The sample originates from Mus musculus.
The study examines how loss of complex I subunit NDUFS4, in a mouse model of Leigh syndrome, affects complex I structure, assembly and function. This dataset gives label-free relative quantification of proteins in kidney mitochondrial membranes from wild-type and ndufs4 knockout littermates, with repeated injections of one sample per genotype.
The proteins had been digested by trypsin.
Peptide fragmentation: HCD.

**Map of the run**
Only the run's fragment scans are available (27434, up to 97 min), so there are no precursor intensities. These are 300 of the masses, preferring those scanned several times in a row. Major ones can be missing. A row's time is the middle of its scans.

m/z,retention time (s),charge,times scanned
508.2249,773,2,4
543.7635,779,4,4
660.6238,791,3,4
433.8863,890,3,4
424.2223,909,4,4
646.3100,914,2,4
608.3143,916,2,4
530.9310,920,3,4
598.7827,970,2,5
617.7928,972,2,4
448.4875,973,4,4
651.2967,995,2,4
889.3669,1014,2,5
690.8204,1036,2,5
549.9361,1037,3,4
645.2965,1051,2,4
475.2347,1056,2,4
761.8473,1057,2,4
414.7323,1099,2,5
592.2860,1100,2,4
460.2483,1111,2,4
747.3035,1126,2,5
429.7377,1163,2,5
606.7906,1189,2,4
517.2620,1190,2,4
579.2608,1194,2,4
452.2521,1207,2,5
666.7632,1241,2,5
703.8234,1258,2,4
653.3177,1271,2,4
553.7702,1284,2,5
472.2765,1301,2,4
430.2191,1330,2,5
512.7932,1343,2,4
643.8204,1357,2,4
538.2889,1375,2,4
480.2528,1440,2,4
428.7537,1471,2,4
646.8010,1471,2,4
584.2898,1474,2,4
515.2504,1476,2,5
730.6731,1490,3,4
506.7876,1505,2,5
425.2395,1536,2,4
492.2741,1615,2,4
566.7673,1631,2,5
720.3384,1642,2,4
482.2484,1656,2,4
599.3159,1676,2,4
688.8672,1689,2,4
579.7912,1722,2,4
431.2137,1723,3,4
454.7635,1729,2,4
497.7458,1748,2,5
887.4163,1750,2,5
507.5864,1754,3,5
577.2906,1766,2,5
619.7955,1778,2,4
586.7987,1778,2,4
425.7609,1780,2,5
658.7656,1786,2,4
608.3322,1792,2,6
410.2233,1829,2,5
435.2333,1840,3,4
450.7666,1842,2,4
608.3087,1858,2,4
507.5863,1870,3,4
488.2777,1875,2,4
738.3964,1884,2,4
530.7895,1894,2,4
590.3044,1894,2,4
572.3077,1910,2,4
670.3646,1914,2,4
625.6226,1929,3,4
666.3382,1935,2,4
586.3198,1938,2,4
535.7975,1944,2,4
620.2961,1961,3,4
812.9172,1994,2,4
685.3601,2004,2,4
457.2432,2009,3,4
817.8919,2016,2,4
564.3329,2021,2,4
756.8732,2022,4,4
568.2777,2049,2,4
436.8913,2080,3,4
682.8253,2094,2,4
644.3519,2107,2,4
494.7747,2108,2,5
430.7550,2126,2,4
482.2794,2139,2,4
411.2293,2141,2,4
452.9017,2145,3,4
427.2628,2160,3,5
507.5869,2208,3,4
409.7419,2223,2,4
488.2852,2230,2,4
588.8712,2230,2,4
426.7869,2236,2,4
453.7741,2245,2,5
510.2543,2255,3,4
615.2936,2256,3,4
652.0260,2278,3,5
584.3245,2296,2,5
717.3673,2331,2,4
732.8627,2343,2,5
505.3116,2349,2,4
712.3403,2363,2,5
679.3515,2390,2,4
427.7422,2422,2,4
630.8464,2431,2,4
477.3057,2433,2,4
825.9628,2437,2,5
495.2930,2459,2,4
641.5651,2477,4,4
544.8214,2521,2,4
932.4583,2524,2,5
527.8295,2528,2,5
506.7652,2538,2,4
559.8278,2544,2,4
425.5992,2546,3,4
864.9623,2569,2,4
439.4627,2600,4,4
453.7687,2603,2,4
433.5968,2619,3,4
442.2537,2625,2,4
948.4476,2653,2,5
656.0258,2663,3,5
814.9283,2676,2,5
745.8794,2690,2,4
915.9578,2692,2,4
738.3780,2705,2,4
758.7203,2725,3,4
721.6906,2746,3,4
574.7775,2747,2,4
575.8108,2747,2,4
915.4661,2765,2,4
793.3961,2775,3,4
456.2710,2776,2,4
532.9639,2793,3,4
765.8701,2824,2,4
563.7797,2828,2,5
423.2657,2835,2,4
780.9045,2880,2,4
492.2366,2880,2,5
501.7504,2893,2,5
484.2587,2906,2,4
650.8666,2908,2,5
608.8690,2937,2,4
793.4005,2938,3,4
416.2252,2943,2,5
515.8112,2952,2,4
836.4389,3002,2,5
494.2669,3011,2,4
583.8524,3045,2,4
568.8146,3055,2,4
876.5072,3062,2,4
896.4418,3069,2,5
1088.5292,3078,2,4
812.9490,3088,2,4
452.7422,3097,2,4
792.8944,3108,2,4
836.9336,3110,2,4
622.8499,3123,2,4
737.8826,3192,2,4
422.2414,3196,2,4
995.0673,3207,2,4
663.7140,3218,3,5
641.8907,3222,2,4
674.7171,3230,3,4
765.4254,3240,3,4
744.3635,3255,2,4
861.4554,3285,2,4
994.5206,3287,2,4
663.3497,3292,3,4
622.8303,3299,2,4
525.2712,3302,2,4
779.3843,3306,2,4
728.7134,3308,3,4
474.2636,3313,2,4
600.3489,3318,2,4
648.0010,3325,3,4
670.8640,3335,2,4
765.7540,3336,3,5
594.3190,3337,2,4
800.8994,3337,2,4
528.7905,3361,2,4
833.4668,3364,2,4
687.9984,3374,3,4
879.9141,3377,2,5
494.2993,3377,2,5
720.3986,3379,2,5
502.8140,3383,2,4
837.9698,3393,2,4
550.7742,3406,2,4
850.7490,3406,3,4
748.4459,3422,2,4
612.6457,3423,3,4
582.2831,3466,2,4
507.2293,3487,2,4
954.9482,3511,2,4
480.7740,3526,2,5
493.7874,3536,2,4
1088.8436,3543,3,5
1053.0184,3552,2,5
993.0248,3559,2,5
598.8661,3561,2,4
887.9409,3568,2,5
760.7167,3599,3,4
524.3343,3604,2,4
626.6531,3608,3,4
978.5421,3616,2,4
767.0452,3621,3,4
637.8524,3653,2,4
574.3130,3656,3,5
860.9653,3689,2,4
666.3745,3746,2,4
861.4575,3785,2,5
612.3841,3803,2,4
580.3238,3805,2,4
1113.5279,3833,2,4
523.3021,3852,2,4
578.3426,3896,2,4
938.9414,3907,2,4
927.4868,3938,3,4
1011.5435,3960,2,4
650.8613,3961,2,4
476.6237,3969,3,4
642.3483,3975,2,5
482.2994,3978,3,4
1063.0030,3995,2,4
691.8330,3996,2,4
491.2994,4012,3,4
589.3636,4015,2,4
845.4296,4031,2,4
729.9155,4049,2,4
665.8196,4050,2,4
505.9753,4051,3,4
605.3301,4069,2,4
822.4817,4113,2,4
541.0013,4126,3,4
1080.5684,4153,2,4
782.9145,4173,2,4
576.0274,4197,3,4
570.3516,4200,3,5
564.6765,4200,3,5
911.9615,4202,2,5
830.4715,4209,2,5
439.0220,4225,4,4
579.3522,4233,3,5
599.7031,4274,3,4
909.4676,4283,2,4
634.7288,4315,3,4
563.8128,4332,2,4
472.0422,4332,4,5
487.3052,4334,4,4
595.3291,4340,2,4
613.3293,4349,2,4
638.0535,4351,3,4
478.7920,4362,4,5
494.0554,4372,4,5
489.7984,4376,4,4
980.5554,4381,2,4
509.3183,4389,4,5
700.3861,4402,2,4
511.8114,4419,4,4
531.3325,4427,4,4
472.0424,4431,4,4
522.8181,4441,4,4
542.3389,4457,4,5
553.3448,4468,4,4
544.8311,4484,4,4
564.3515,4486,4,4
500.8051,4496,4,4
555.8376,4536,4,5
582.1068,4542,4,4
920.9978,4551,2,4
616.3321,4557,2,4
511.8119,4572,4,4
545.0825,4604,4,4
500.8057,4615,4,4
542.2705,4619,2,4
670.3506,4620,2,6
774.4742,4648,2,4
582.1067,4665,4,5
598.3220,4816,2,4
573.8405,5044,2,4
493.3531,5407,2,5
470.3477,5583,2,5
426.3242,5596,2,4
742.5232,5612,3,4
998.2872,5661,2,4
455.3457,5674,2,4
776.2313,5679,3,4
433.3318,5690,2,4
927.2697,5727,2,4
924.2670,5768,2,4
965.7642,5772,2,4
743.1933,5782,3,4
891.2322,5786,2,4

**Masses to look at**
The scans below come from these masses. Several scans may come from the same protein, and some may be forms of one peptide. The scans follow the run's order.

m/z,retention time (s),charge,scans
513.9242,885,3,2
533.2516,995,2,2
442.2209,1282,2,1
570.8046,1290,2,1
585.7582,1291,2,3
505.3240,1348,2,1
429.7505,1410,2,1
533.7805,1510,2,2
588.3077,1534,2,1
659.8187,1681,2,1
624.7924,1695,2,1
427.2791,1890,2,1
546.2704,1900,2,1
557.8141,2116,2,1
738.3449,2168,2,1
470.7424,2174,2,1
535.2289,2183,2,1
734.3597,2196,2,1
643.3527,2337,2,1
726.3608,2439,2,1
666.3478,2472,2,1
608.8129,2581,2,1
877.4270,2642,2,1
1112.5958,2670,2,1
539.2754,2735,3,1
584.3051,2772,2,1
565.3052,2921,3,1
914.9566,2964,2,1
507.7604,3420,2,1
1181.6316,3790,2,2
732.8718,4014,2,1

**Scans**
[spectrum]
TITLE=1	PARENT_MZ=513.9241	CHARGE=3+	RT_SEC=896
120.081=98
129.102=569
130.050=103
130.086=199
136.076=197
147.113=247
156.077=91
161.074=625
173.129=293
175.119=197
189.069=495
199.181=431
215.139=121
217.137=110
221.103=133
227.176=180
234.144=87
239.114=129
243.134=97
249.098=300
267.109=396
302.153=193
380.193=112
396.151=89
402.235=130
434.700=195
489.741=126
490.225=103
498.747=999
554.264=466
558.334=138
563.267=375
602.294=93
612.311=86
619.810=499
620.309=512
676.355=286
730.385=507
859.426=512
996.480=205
Ions assigned: y1-H2O 129.102, y1-NH3 130.086, y1 147.113, a2 161.074, b2 189.069, int II-CO 199.181, int IE-CO 215.139, int II 227.176, y2 234.144, int EH-CO 239.114, int IE 243.134, int EH-H2O 249.098, int EH 267.109, b3 302.153, int IEH 380.193, int EHE 396.151, y4 402.235, y9-H2O 2+ 489.741, y9 2+ 498.747, y10-H2O 2+ 554.264, y5 558.334, y10 2+ 563.267, y11 2+ 619.810, y11 2+ isotope 620.309, y12 2+ 676.355, y7 730.385, y8 859.426, y9 996.480
Best hit: GMIIEHEGDRPASK
Posterior probability: 99%

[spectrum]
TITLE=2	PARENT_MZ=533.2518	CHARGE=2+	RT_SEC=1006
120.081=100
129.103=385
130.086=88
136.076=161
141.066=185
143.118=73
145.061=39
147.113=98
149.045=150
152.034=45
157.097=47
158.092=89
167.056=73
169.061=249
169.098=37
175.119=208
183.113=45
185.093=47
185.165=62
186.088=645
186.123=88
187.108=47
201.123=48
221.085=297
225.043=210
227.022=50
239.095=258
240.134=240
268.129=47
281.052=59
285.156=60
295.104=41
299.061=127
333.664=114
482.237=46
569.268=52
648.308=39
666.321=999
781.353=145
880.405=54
Ions assigned: immonium Y 136.076, int SG 145.061, int PS-CO 157.097, a2 158.092, b2-NH3 169.061, y1 175.119, int PS 185.093, b2 186.088, b3-NH3 268.129, b3 285.156, y6 2+ 333.664, y4 482.237, y5 569.268, y6-H2O 648.308, y6 666.321, y7 781.353
Best hit: ANVDPSSGYR
Posterior probability: 99%

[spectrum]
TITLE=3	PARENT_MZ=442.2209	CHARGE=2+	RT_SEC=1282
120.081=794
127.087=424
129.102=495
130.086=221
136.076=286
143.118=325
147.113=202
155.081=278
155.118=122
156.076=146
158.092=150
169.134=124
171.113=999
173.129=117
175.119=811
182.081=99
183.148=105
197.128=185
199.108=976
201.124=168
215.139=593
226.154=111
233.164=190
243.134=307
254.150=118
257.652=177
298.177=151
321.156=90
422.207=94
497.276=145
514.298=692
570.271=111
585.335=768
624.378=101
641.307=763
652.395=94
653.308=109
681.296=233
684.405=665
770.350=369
Ions assigned: immonium Y 136.076, y1-NH3 158.092, y1 175.119, a2 215.139, b2 243.134, y5 2+ 321.156, y3-NH3 422.207, y4 570.271, y5 641.307, y6 770.350
Best hit: IEAMTYR
Posterior probability: 95%

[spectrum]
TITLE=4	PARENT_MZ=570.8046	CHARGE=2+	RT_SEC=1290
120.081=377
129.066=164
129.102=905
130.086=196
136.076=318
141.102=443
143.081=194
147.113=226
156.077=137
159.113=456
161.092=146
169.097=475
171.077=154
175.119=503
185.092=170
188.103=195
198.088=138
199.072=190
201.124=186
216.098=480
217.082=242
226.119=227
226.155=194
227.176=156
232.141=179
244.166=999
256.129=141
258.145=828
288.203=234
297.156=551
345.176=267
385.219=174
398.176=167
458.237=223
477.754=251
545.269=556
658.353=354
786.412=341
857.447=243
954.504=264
Ions assigned: a2 159.113, b2-H2O 169.097, y1 175.119, y2 232.141, int PAQ 297.156, y4 458.237, y9 2+ 477.754, y5 545.269, y6 658.353, y7 786.412, y8 857.447, y9 954.504
Best hit: SVPAQISPEGR
Posterior probability: 99%

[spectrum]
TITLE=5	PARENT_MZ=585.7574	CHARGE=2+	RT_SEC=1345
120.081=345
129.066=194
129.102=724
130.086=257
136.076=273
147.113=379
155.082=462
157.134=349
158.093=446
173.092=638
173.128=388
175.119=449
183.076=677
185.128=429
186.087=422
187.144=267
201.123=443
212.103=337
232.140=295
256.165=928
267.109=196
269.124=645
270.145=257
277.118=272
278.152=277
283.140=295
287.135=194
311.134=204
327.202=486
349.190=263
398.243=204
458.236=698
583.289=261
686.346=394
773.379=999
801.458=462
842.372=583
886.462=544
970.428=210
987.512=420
Ions assigned: immonium F 120.081, y1-H2O 129.102, y1-NH3 130.086, y1 147.113, a2 173.092, b2-H2O 183.076, int GAG 186.087, y2 278.152, b4-H2O 311.134, y3 349.190, y5 583.289, y8 842.372, y10 970.428
Best hit: EAGAGSDSFAMK
Posterior probability: 99%

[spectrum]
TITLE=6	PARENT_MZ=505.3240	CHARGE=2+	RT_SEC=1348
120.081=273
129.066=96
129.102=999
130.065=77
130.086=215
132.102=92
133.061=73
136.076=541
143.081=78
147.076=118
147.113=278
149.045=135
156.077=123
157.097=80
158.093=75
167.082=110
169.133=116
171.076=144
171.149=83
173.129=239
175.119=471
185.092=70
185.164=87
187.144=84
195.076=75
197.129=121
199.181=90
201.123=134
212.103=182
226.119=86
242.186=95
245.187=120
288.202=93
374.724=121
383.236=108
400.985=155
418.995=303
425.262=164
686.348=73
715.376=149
Ions assigned: y1 132.102, b2 242.186, y2 245.187, b7-NH3 2+ 374.724, b7 2+ 383.236
Best hit: KLKPNPSLL
Posterior probability: 45%

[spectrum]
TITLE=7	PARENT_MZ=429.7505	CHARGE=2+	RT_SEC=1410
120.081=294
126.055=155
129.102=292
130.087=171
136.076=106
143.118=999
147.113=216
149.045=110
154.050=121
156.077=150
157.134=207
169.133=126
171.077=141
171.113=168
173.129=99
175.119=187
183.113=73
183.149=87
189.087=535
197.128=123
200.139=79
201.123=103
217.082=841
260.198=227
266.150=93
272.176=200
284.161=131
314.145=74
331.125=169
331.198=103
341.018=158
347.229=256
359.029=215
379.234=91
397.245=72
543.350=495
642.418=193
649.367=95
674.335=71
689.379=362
Ions assigned: y1-H2O 129.102, y1-NH3 130.087, y1 147.113, a2 189.087, b2 217.082, y2 260.198, int PVS-H2O 266.150, y5 2+ 272.176, int PVS 284.161, y3 347.229, int PVSL 397.245, y5 543.350, y6 642.418
Best hit: SEVPVSLK
Posterior probability: 98%

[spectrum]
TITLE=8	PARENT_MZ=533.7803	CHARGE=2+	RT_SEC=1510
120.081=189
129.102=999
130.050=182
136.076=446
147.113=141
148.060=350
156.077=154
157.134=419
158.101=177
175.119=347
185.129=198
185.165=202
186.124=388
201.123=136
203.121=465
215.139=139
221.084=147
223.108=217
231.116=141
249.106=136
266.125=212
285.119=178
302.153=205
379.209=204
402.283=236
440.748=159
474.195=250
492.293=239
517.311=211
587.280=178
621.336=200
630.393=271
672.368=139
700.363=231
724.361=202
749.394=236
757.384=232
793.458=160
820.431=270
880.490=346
Ions assigned: y1-H2O 130.050, y1 148.060, b2 266.125, b3 379.209, b4 492.293, b5 621.336, b6 749.394, b7 820.431
Best hit: HQILEQAVE
Posterior probability: 99%

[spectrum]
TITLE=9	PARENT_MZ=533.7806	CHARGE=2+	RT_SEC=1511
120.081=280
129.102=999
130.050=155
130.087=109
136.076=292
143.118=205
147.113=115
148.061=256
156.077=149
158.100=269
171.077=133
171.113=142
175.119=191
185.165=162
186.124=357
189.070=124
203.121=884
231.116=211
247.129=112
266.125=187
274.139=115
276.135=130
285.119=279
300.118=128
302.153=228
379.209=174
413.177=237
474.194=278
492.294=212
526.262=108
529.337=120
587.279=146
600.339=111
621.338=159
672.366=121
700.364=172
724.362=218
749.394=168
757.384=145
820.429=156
Same precursor as scan 8 and at about the same time. Shared peaks include that scan's b2, b3, b4, b5, b6, b7 and y1.
Ions assigned: y1-H2O 130.050, y1 148.061, y2 247.129, b2 266.125, b3 379.209, b4 492.294, b5 621.338, b6 749.394, b7 820.429
Best hit: HQILEQAVE
Posterior probability: 99%

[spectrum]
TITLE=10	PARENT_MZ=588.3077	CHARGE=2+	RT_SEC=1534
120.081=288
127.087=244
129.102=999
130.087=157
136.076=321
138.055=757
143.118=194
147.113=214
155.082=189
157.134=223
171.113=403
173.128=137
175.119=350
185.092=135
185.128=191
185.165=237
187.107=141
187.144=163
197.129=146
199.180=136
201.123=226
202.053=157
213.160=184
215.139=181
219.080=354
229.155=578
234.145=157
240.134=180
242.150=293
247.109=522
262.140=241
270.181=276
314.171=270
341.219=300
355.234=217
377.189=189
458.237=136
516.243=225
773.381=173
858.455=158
Ions assigned: b2-CH4SO 155.082, b2 219.080, y2 262.140, y7 858.455
Best hit: AM(ox)VNLQIQKD
Posterior probability: 40%

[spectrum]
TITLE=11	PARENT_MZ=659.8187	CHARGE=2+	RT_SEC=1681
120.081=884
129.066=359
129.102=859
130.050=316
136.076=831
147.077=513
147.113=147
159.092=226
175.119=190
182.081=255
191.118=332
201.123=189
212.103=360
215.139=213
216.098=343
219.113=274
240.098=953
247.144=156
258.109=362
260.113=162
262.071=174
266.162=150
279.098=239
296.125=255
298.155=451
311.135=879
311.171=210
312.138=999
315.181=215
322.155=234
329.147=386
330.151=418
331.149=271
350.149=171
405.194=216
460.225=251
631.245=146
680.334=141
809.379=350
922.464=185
Ions assigned: immonium Y 136.076, y1 182.081, b2 266.162, y2-NH3 279.098, y2 296.125, b7 2+ 405.194, b6 680.334, b7 809.379, b8 922.464
Best hit: HKDVAEEITNY
Posterior probability: 99%

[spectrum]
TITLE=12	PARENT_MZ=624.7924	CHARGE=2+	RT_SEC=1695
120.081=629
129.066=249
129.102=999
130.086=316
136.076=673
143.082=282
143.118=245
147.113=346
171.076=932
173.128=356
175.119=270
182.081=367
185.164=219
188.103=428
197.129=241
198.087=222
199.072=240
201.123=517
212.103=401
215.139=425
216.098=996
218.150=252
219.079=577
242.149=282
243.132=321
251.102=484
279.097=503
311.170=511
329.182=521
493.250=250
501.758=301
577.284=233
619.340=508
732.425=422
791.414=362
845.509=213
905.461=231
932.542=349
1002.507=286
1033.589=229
Ions assigned: y1-H2O 129.102, y1-NH3 130.086, y1 147.113, a2 219.079, y3-H2O 329.182, y9-NH3 2+ 493.250, y9 2+ 501.758, y5 577.284, y7 791.414, y8 905.461, y9 1002.507
Best hit: DMPNTLTEAEK
Posterior probability: 95%

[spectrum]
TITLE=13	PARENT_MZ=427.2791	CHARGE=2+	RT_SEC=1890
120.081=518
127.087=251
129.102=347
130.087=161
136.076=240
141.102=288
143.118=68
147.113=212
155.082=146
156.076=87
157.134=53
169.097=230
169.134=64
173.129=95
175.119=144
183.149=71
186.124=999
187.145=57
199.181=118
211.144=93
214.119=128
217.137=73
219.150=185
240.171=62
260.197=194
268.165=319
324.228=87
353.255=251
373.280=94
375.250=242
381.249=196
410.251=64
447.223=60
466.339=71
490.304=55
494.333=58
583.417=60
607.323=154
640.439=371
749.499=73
Ions assigned: y1-H2O 129.102, y1-NH3 130.087, y1 147.113, a2 186.124, b2 214.119, y2 260.197, int GPL 268.165, int PLI 324.228, y3 373.280, int GPLI 381.249, y5 583.417, y6 640.439
Best hit: NVGPLIIK
Posterior probability: 99%

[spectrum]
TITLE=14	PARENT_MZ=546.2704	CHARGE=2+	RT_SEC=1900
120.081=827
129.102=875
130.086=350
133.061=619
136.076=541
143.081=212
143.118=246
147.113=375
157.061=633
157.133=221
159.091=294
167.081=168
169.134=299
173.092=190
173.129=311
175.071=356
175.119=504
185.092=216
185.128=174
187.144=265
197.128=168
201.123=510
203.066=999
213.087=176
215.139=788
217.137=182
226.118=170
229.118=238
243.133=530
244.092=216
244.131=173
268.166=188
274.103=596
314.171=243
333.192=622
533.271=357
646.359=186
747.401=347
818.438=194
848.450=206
Ions assigned: y1-H2O 129.102, y1-NH3 130.086, y1 147.113, immonium W 159.091, a2 175.071, b2 203.066, int AAT-H2O 226.118, int AAT 244.131, b3 274.103, int IAE 314.171, y2 333.192, y4 533.271, y5 646.359, y6 747.401, y7 818.438
Best hit: SDAATIAEWK
Posterior probability: 99%

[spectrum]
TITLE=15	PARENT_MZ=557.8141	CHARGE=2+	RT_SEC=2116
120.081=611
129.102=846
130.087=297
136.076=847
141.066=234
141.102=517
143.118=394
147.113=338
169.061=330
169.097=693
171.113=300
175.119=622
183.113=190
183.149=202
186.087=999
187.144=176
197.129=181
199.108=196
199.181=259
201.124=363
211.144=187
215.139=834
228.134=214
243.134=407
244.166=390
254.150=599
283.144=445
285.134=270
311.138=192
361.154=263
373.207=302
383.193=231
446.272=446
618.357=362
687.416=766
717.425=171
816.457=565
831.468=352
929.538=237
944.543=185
Ions assigned: b2-NH3 169.061, y1 175.119, b2 186.087, y4 446.272, y6 687.416, y7 816.457, y8 929.538
Best hit: ANLEQLSAIR
Posterior probability: 99%

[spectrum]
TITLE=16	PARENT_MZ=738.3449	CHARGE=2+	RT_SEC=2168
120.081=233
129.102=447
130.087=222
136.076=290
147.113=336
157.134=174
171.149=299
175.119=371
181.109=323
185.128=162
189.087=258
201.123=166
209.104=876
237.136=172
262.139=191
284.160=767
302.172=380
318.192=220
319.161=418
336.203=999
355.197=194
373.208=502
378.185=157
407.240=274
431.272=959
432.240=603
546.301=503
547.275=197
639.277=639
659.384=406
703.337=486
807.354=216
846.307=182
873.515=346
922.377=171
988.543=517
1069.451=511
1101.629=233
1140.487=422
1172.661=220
Ions assigned: immonium F 120.081, y1-H2O 129.102, y1-NH3 130.087, y1 147.113, a2 171.149, y2 262.139, b3-H2O 318.192, y3 319.161, b3 336.203, b4 407.240, y4 432.240, y5 547.275, y11 2+ 639.277, y7 807.354, y8 922.377, y9 1069.451, y10 1140.487
Best hit: VVHAFDMEDLGDK
Posterior probability: 99%

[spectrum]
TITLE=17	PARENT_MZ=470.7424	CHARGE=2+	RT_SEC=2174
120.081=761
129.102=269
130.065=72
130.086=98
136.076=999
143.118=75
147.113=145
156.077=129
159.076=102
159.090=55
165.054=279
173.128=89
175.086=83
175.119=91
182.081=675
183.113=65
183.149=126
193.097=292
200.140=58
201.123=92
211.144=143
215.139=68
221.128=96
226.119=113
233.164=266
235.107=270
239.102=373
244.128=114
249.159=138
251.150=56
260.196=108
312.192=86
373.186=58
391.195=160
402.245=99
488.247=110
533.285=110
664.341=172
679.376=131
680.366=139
Ions assigned: immonium F 120.081, immonium Y 136.076, int TG 159.076, y1 182.081, int PL-CO 183.149, int PL 211.144, int LT 215.139, b2-H2O 226.119, y2 239.102, b2 244.128, int PLT 312.192, b3-H2O 373.186, b3 391.195, b4 488.247
Best hit: KDFPLTGY
Posterior probability: 98%

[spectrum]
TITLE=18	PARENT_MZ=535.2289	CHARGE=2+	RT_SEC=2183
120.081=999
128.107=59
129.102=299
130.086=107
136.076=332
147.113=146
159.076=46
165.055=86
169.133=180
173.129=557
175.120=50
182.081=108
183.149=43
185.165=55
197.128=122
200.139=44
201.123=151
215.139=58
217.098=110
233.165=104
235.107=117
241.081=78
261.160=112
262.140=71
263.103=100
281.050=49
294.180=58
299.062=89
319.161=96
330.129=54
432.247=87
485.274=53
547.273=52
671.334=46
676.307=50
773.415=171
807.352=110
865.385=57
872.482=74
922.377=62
Compared with scan 16, the neutral mass is about 406.23 Da lighter. Shared peaks include scan 16's y1, y2, y3, y4, y5, y7 and y8.
Ions assigned: immonium F 120.081, y1-H2O 129.102, y1-NH3 130.086, y1 147.113, a2 235.107, y2 262.140, b2 263.103, y3 319.161, y4 432.247, y5 547.273, y6 676.307, y7 807.352, y8 922.377
Best hit: FDMEDLGDK
Posterior probability: 99%

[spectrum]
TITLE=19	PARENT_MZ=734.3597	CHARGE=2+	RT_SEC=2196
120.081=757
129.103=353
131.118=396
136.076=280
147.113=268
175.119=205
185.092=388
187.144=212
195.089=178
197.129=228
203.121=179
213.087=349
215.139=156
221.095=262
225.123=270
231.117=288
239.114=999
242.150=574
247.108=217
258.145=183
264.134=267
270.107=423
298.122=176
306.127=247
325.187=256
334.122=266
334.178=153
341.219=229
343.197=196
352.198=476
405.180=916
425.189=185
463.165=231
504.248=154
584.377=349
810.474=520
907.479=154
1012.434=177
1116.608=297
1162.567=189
Ions assigned: y1-H2O 129.103, y1 147.113, b2-NH3 225.123, b2 242.150, b3-H2O 325.187, b3 343.197, y3 425.189, y8 1012.434, y10-CH4SO 1162.567
Best hit: LQTLTDEEIMM(ox)K
Posterior probability: 40%
Other possibilities: LQTLTDEEIM(ox)MK (prob. 30%)
Too few site-determining ions to place the modification firmly.

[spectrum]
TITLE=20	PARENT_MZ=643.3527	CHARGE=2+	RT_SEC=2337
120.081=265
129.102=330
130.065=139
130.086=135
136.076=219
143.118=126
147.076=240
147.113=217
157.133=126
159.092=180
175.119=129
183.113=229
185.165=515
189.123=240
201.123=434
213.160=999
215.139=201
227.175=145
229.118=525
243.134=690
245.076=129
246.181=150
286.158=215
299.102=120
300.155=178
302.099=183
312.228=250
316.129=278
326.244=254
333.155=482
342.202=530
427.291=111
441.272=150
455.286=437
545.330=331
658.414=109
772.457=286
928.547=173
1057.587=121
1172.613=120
Ions assigned: y1-H2O 129.102, y1-NH3 130.086, y1 147.113, a2 201.123, b2 229.118, y2 246.181, int GLE 300.155, int DEG 302.099, int LEV 342.202, y5 545.330, y6 658.414, y7 772.457, y9 928.547, y10 1057.587, y11 1172.613
Best hit: IDEGVNIGLEVK
Posterior probability: 99%

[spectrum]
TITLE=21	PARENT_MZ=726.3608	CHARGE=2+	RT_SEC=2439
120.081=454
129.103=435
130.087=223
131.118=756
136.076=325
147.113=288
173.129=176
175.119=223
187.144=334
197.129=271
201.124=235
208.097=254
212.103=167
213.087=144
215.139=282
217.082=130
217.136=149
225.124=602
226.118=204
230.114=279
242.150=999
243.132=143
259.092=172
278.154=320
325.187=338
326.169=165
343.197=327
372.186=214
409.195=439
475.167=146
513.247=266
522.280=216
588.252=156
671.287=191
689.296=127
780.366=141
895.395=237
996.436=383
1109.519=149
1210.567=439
Ions assigned: y1-H2O 129.103, y1-NH3 130.087, y1 147.113, int TL-CO 187.144, int TL-H2O 197.129, int QT-H2O 212.103, int TL 215.139, int TD 217.082, b2-NH3 225.124, int QT 230.114, b2 242.150, int EI 243.132, int EE 259.092, y2 278.154, b3-H2O 325.187, b3-NH3 326.169, b3 343.197, y3 409.195, int TDEE 475.167, y4 522.280, y6 780.366, y7 895.395, y8 996.436, y9 1109.519, y10 1210.567
Best hit: LQTLTDEEIMMK
Posterior probability: 99%

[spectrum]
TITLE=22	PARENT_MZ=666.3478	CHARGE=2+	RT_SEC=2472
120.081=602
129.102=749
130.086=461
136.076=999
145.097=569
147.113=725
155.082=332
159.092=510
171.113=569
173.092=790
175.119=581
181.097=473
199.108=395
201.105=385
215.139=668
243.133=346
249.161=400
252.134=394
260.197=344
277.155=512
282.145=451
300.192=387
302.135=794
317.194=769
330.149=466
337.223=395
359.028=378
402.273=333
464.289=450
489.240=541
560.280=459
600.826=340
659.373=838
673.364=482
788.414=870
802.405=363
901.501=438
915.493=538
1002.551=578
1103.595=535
Ions assigned: y1-H2O 129.102, y1-NH3 130.086, y1 147.113, a2 201.105, y2 260.197, b3 330.149, y4 402.273, y12 2+ 600.826, y7 659.373, y8 788.414, y9 901.501, y10 1002.551, y11 1103.595
Best hit: MPTTLEGAEAAIK
Posterior probability: 99%

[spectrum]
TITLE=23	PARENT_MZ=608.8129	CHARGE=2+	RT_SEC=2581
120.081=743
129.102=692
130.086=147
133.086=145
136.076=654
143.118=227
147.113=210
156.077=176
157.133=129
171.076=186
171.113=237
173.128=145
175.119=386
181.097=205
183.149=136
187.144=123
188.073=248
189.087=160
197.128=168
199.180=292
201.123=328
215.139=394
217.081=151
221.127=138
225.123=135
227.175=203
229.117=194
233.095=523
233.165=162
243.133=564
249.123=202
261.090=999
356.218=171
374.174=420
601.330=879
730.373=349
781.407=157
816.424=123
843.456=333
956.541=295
Ions assigned: y1 175.119, a2 233.095, b2 261.090, int ELL 356.218, b3 374.174, y5 601.330, y6 730.373, y7 843.456, y8 956.541
Best hit: MELLEPLSER
Posterior probability: 99%

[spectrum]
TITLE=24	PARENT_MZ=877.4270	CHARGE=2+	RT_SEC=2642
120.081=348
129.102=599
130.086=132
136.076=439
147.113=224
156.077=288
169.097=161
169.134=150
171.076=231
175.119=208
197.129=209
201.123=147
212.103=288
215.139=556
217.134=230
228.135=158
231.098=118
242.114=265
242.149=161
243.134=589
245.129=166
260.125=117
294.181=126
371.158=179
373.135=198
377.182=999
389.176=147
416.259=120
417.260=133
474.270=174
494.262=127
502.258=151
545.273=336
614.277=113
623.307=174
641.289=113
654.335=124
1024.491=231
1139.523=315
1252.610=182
Ions assigned: immonium F 120.081, y1-H2O 129.102, y1-NH3 130.086, y1 147.113, a2 215.139, int TSA-H2O 242.114, b2 243.134, int TSA 260.125, y2 294.181, y4 494.262, y5 623.307, y9 1024.491, y10 1139.523, y11 1252.610
Best hit: IETSALDSTNVEEAFK
Posterior probability: 99%

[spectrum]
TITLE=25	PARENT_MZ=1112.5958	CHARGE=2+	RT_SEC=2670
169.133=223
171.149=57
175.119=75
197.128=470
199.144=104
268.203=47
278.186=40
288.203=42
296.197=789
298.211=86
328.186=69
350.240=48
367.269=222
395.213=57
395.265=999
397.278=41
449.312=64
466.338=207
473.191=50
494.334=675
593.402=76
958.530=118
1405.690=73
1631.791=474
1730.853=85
Ions assigned: a2 169.133, int VV-CO 171.149, y1 175.119, b2 197.128, int VV 199.144, a3 268.203, b3-H2O 278.186, y2 288.203, b3 296.197, int VVV 298.211, a4 367.269, b4 395.265, int VVVV 397.278, a5 466.338, b5 494.334, b6 593.402, y8 958.530, y13 1405.690, y15 1631.791, y16 1730.853
Best hit: VPVVVVPEGSTSDTQEQAILR
Posterior probability: 90%

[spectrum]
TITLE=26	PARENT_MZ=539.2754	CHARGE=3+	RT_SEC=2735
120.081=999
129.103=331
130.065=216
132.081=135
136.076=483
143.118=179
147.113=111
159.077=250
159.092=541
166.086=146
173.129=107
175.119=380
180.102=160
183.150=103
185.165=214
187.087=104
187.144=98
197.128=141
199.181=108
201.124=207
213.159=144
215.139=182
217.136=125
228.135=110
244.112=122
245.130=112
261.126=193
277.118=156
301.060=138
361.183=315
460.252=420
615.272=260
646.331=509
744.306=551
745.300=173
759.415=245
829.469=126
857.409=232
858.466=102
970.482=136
Ions assigned: immonium W 159.092, y1 175.119, y3 361.183, y4 460.252, b5 615.272, y5 646.331, y6 759.415, b8 970.482
Best hit: RDVEDEILWVGER
Posterior probability: 99%

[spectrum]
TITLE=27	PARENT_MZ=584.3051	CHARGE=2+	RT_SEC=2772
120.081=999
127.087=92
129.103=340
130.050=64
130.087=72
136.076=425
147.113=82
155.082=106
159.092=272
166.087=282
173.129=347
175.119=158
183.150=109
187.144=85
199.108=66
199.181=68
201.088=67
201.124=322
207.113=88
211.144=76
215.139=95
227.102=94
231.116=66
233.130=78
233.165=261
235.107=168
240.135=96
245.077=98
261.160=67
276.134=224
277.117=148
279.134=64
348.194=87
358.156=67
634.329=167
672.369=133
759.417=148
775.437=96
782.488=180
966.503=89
Ions assigned: none
Best hit: unknown

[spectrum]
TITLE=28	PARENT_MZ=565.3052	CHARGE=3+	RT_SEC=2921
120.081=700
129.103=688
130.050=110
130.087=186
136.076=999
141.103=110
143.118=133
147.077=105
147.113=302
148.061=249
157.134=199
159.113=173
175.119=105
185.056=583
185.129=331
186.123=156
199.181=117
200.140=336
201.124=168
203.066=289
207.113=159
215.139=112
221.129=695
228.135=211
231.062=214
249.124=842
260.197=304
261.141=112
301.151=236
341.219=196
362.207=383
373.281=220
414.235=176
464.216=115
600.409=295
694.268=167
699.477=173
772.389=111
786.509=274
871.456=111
Ions assigned: y1-H2O 129.103, y1-NH3 130.087, immonium Y 136.076, y1 147.113, a2 203.066, b2 231.062, y2 260.197, int GKD 301.151, int NIL 341.219, y3 373.281, int GKDL 414.235, int DYGK 464.216, y5 600.409, b6 694.268, y6 699.477, y7 786.509
Best hit: DDYGKDLTSVNILLK
Posterior probability: 99%

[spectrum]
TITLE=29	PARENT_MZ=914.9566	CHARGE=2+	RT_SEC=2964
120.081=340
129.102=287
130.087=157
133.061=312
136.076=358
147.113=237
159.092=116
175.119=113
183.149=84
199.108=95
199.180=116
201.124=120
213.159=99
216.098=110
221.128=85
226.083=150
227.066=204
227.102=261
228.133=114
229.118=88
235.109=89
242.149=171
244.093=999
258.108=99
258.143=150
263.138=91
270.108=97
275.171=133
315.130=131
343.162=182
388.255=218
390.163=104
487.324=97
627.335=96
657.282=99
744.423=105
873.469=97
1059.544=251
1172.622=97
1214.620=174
Ions assigned: y1-H2O 129.102, y1-NH3 130.087, y1 147.113, immonium W 159.092, int VL 213.159, a2 216.098, b2-H2O 226.083, b2-NH3 227.066, int QV 228.133, int LQ 242.149, b2 244.093, int EQ 258.108, y2-NH3 258.143, y2 275.171, int DQA 315.130, b3 343.162, y3 388.255, y4 487.324, b6 657.282, y6 744.423, y7 873.469, y8 1059.544, y9 1172.622
Best hit: DQVDQALWEEQVLQK
Posterior probability: 99%

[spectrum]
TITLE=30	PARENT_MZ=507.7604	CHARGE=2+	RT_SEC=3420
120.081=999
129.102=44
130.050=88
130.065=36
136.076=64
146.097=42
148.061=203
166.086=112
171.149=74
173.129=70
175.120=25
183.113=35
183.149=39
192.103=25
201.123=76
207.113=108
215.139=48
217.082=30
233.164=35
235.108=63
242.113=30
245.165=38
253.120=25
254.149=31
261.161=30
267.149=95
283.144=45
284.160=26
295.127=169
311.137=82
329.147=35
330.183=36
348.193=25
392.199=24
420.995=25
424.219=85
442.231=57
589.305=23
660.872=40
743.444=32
Ions assigned: immonium F 120.081, y1-H2O 130.050, y1 148.061, a2 173.129, b2-H2O 183.113, b2 201.123, int IF-CO 233.164, b3-H2O 254.149, int IF 261.161, y2 295.127, int SIF-H2O 330.183, int SIF 348.193, b5-H2O 442.231
Best hit: ISATSIFFE
Posterior probability: 55%

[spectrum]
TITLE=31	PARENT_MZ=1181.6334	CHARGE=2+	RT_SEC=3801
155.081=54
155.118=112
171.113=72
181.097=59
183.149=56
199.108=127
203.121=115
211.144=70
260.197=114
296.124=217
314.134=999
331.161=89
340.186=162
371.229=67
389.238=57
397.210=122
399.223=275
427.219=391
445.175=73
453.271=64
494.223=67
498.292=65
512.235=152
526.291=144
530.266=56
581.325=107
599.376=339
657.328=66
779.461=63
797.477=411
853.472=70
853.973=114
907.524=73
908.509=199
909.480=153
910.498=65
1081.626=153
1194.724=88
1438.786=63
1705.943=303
Ions assigned: a2 203.121, y2 260.197, int PTD-H2O 296.124, int PTD 314.134, int PLE 340.186, y3-H2O 371.229, y3 389.238, int PGLE 397.210, int PTDL 427.219, int MPTD 445.175, int PLEL 453.271, int PGLED 512.235, y5 599.376, b6 657.328, y7-H2O 779.461, y7 797.477, y16 2+ 853.472, y16 2+ isotope 853.973, y8-H2O 907.524, y8-NH3 908.509, y10 1081.626, y13 1438.786, y16 1705.943
Best hit: VMPTDLPGLEDLGVQPTPLELK
Posterior probability: 90%

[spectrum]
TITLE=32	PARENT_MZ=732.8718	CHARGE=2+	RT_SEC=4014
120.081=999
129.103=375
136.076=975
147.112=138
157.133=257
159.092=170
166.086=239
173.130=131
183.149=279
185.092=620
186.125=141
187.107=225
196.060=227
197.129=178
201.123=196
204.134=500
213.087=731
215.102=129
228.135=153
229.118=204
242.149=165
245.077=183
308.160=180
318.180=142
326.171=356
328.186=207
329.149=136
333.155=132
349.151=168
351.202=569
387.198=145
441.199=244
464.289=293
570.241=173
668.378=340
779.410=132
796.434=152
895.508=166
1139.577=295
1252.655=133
Ions assigned: immonium F 120.081, y1-H2O 129.103, y1 147.112, a2 185.092, y2-H2O 186.125, y2-NH3 187.107, int ID-CO 201.123, y2 204.134, b2 213.087, int VQ 228.135, int ID 229.118, int DE 245.077, b3-H2O 308.160, int GFL 318.180, b3 326.171, int QGF 333.155, y3 351.202, b4 441.199, y4 464.289, b5 570.241, y6 668.378, y7-NH3 779.410, y7 796.434, y8 895.508, y10 1139.577, y11 1252.655
Best hit: DPIDEVQGFLFGK
Posterior probability: 99%

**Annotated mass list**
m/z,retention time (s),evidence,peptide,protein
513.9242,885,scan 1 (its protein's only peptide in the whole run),GMIIEHEGDRPASK,Slc8a1 (rests on one peptide)
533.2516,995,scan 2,ANVDPSSGYR,Acadsb
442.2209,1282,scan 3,IEAMTYR,Bckdha
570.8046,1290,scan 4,SVPAQISPEGR,Tln1
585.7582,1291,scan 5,EAGAGSDSFAMK,Acadsb
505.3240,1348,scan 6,KLKPNPSLL (only a guess),"Bckdha, if the peptide is right"
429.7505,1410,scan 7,SEVPVSLK,Sptbn1
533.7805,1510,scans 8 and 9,HQILEQAVE,Sptbn1
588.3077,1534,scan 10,AM(ox)VNLQIQKD (only a guess),"Cisd1, if the peptide is right"
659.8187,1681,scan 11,HKDVAEEITNY,Sptbn1
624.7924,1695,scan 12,DMPNTLTEAEK,Sptbn1
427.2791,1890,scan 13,NVGPLIIK,Cisd1 (or a close relative)
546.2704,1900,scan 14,SDAATIAEWK,Sptbn1
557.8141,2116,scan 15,ANLEQLSAIR,Sptbn1
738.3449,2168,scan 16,VVHAFDMEDLGDK,Cisd1
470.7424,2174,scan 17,KDFPLTGY,Ndufs3
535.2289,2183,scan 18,FDMEDLGDK,Cisd1
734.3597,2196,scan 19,LQTLTDEEIMM(ox)K (only a guess),"Acadsb, if the peptide is right"
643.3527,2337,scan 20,IDEGVNIGLEVK,Shmt2
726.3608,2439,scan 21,LQTLTDEEIMMK,Acadsb
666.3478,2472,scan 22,MPTTLEGAEAAIK,Sptbn1
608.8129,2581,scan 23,MELLEPLSER,Sptbn1
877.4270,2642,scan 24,IETSALDSTNVEEAFK,Rab11b
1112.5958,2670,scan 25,VPVVVVPEGSTSDTQEQAILR,Rpn2
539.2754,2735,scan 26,RDVEDEILWVGER,Sptbn1
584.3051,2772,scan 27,unassigned,-
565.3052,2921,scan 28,DDYGKDLTSVNILLK,Sptbn1
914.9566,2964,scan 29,DQVDQALWEEQVLQK,Timm29
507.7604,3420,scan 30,ISATSIFFE (uncertain),"Shmt2 (or a close relative), if the peptide is right"
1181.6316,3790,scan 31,VMPTDLPGLEDLGVQPTPLELK,Ndufa9
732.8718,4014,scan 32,DPIDEVQGFLFGK,Uggt1

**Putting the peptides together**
- Scans 2, 5 and 21: 3 peptides of Short/branched chain specific acyl-CoA dehydrogenase, mitochondrial (Acadsb, Q9DBL1). These scans cover residues 54-65, 178-189 and 221-230 of its 432 residues. Scan 19 may belong here too.
- Scans 7, 8, 9, 11, 12, 14, 15, 22, 23, 26 and 28: 10 peptides of Spectrin beta chain, non-erythrocytic 1 (Sptbn1, Q62261). These scans cover residues 727-736, 786-796, 1089-1099, 1197-1209, 1406-1420, 1468-1477, 1492-1504, 1634-1642, 1771-1780 and 2250-2257 of its 2363 residues.
- Scans 13, 16 and 18: 3 peptides of CDGSH iron-sulfur domain-containing protein 1 (Cisd1, Q91WS0). These scans cover residues 56-68 and 97-104 of its 108 residues. 1 of the peptides could also come from a close relative. Scan 10 may belong here too.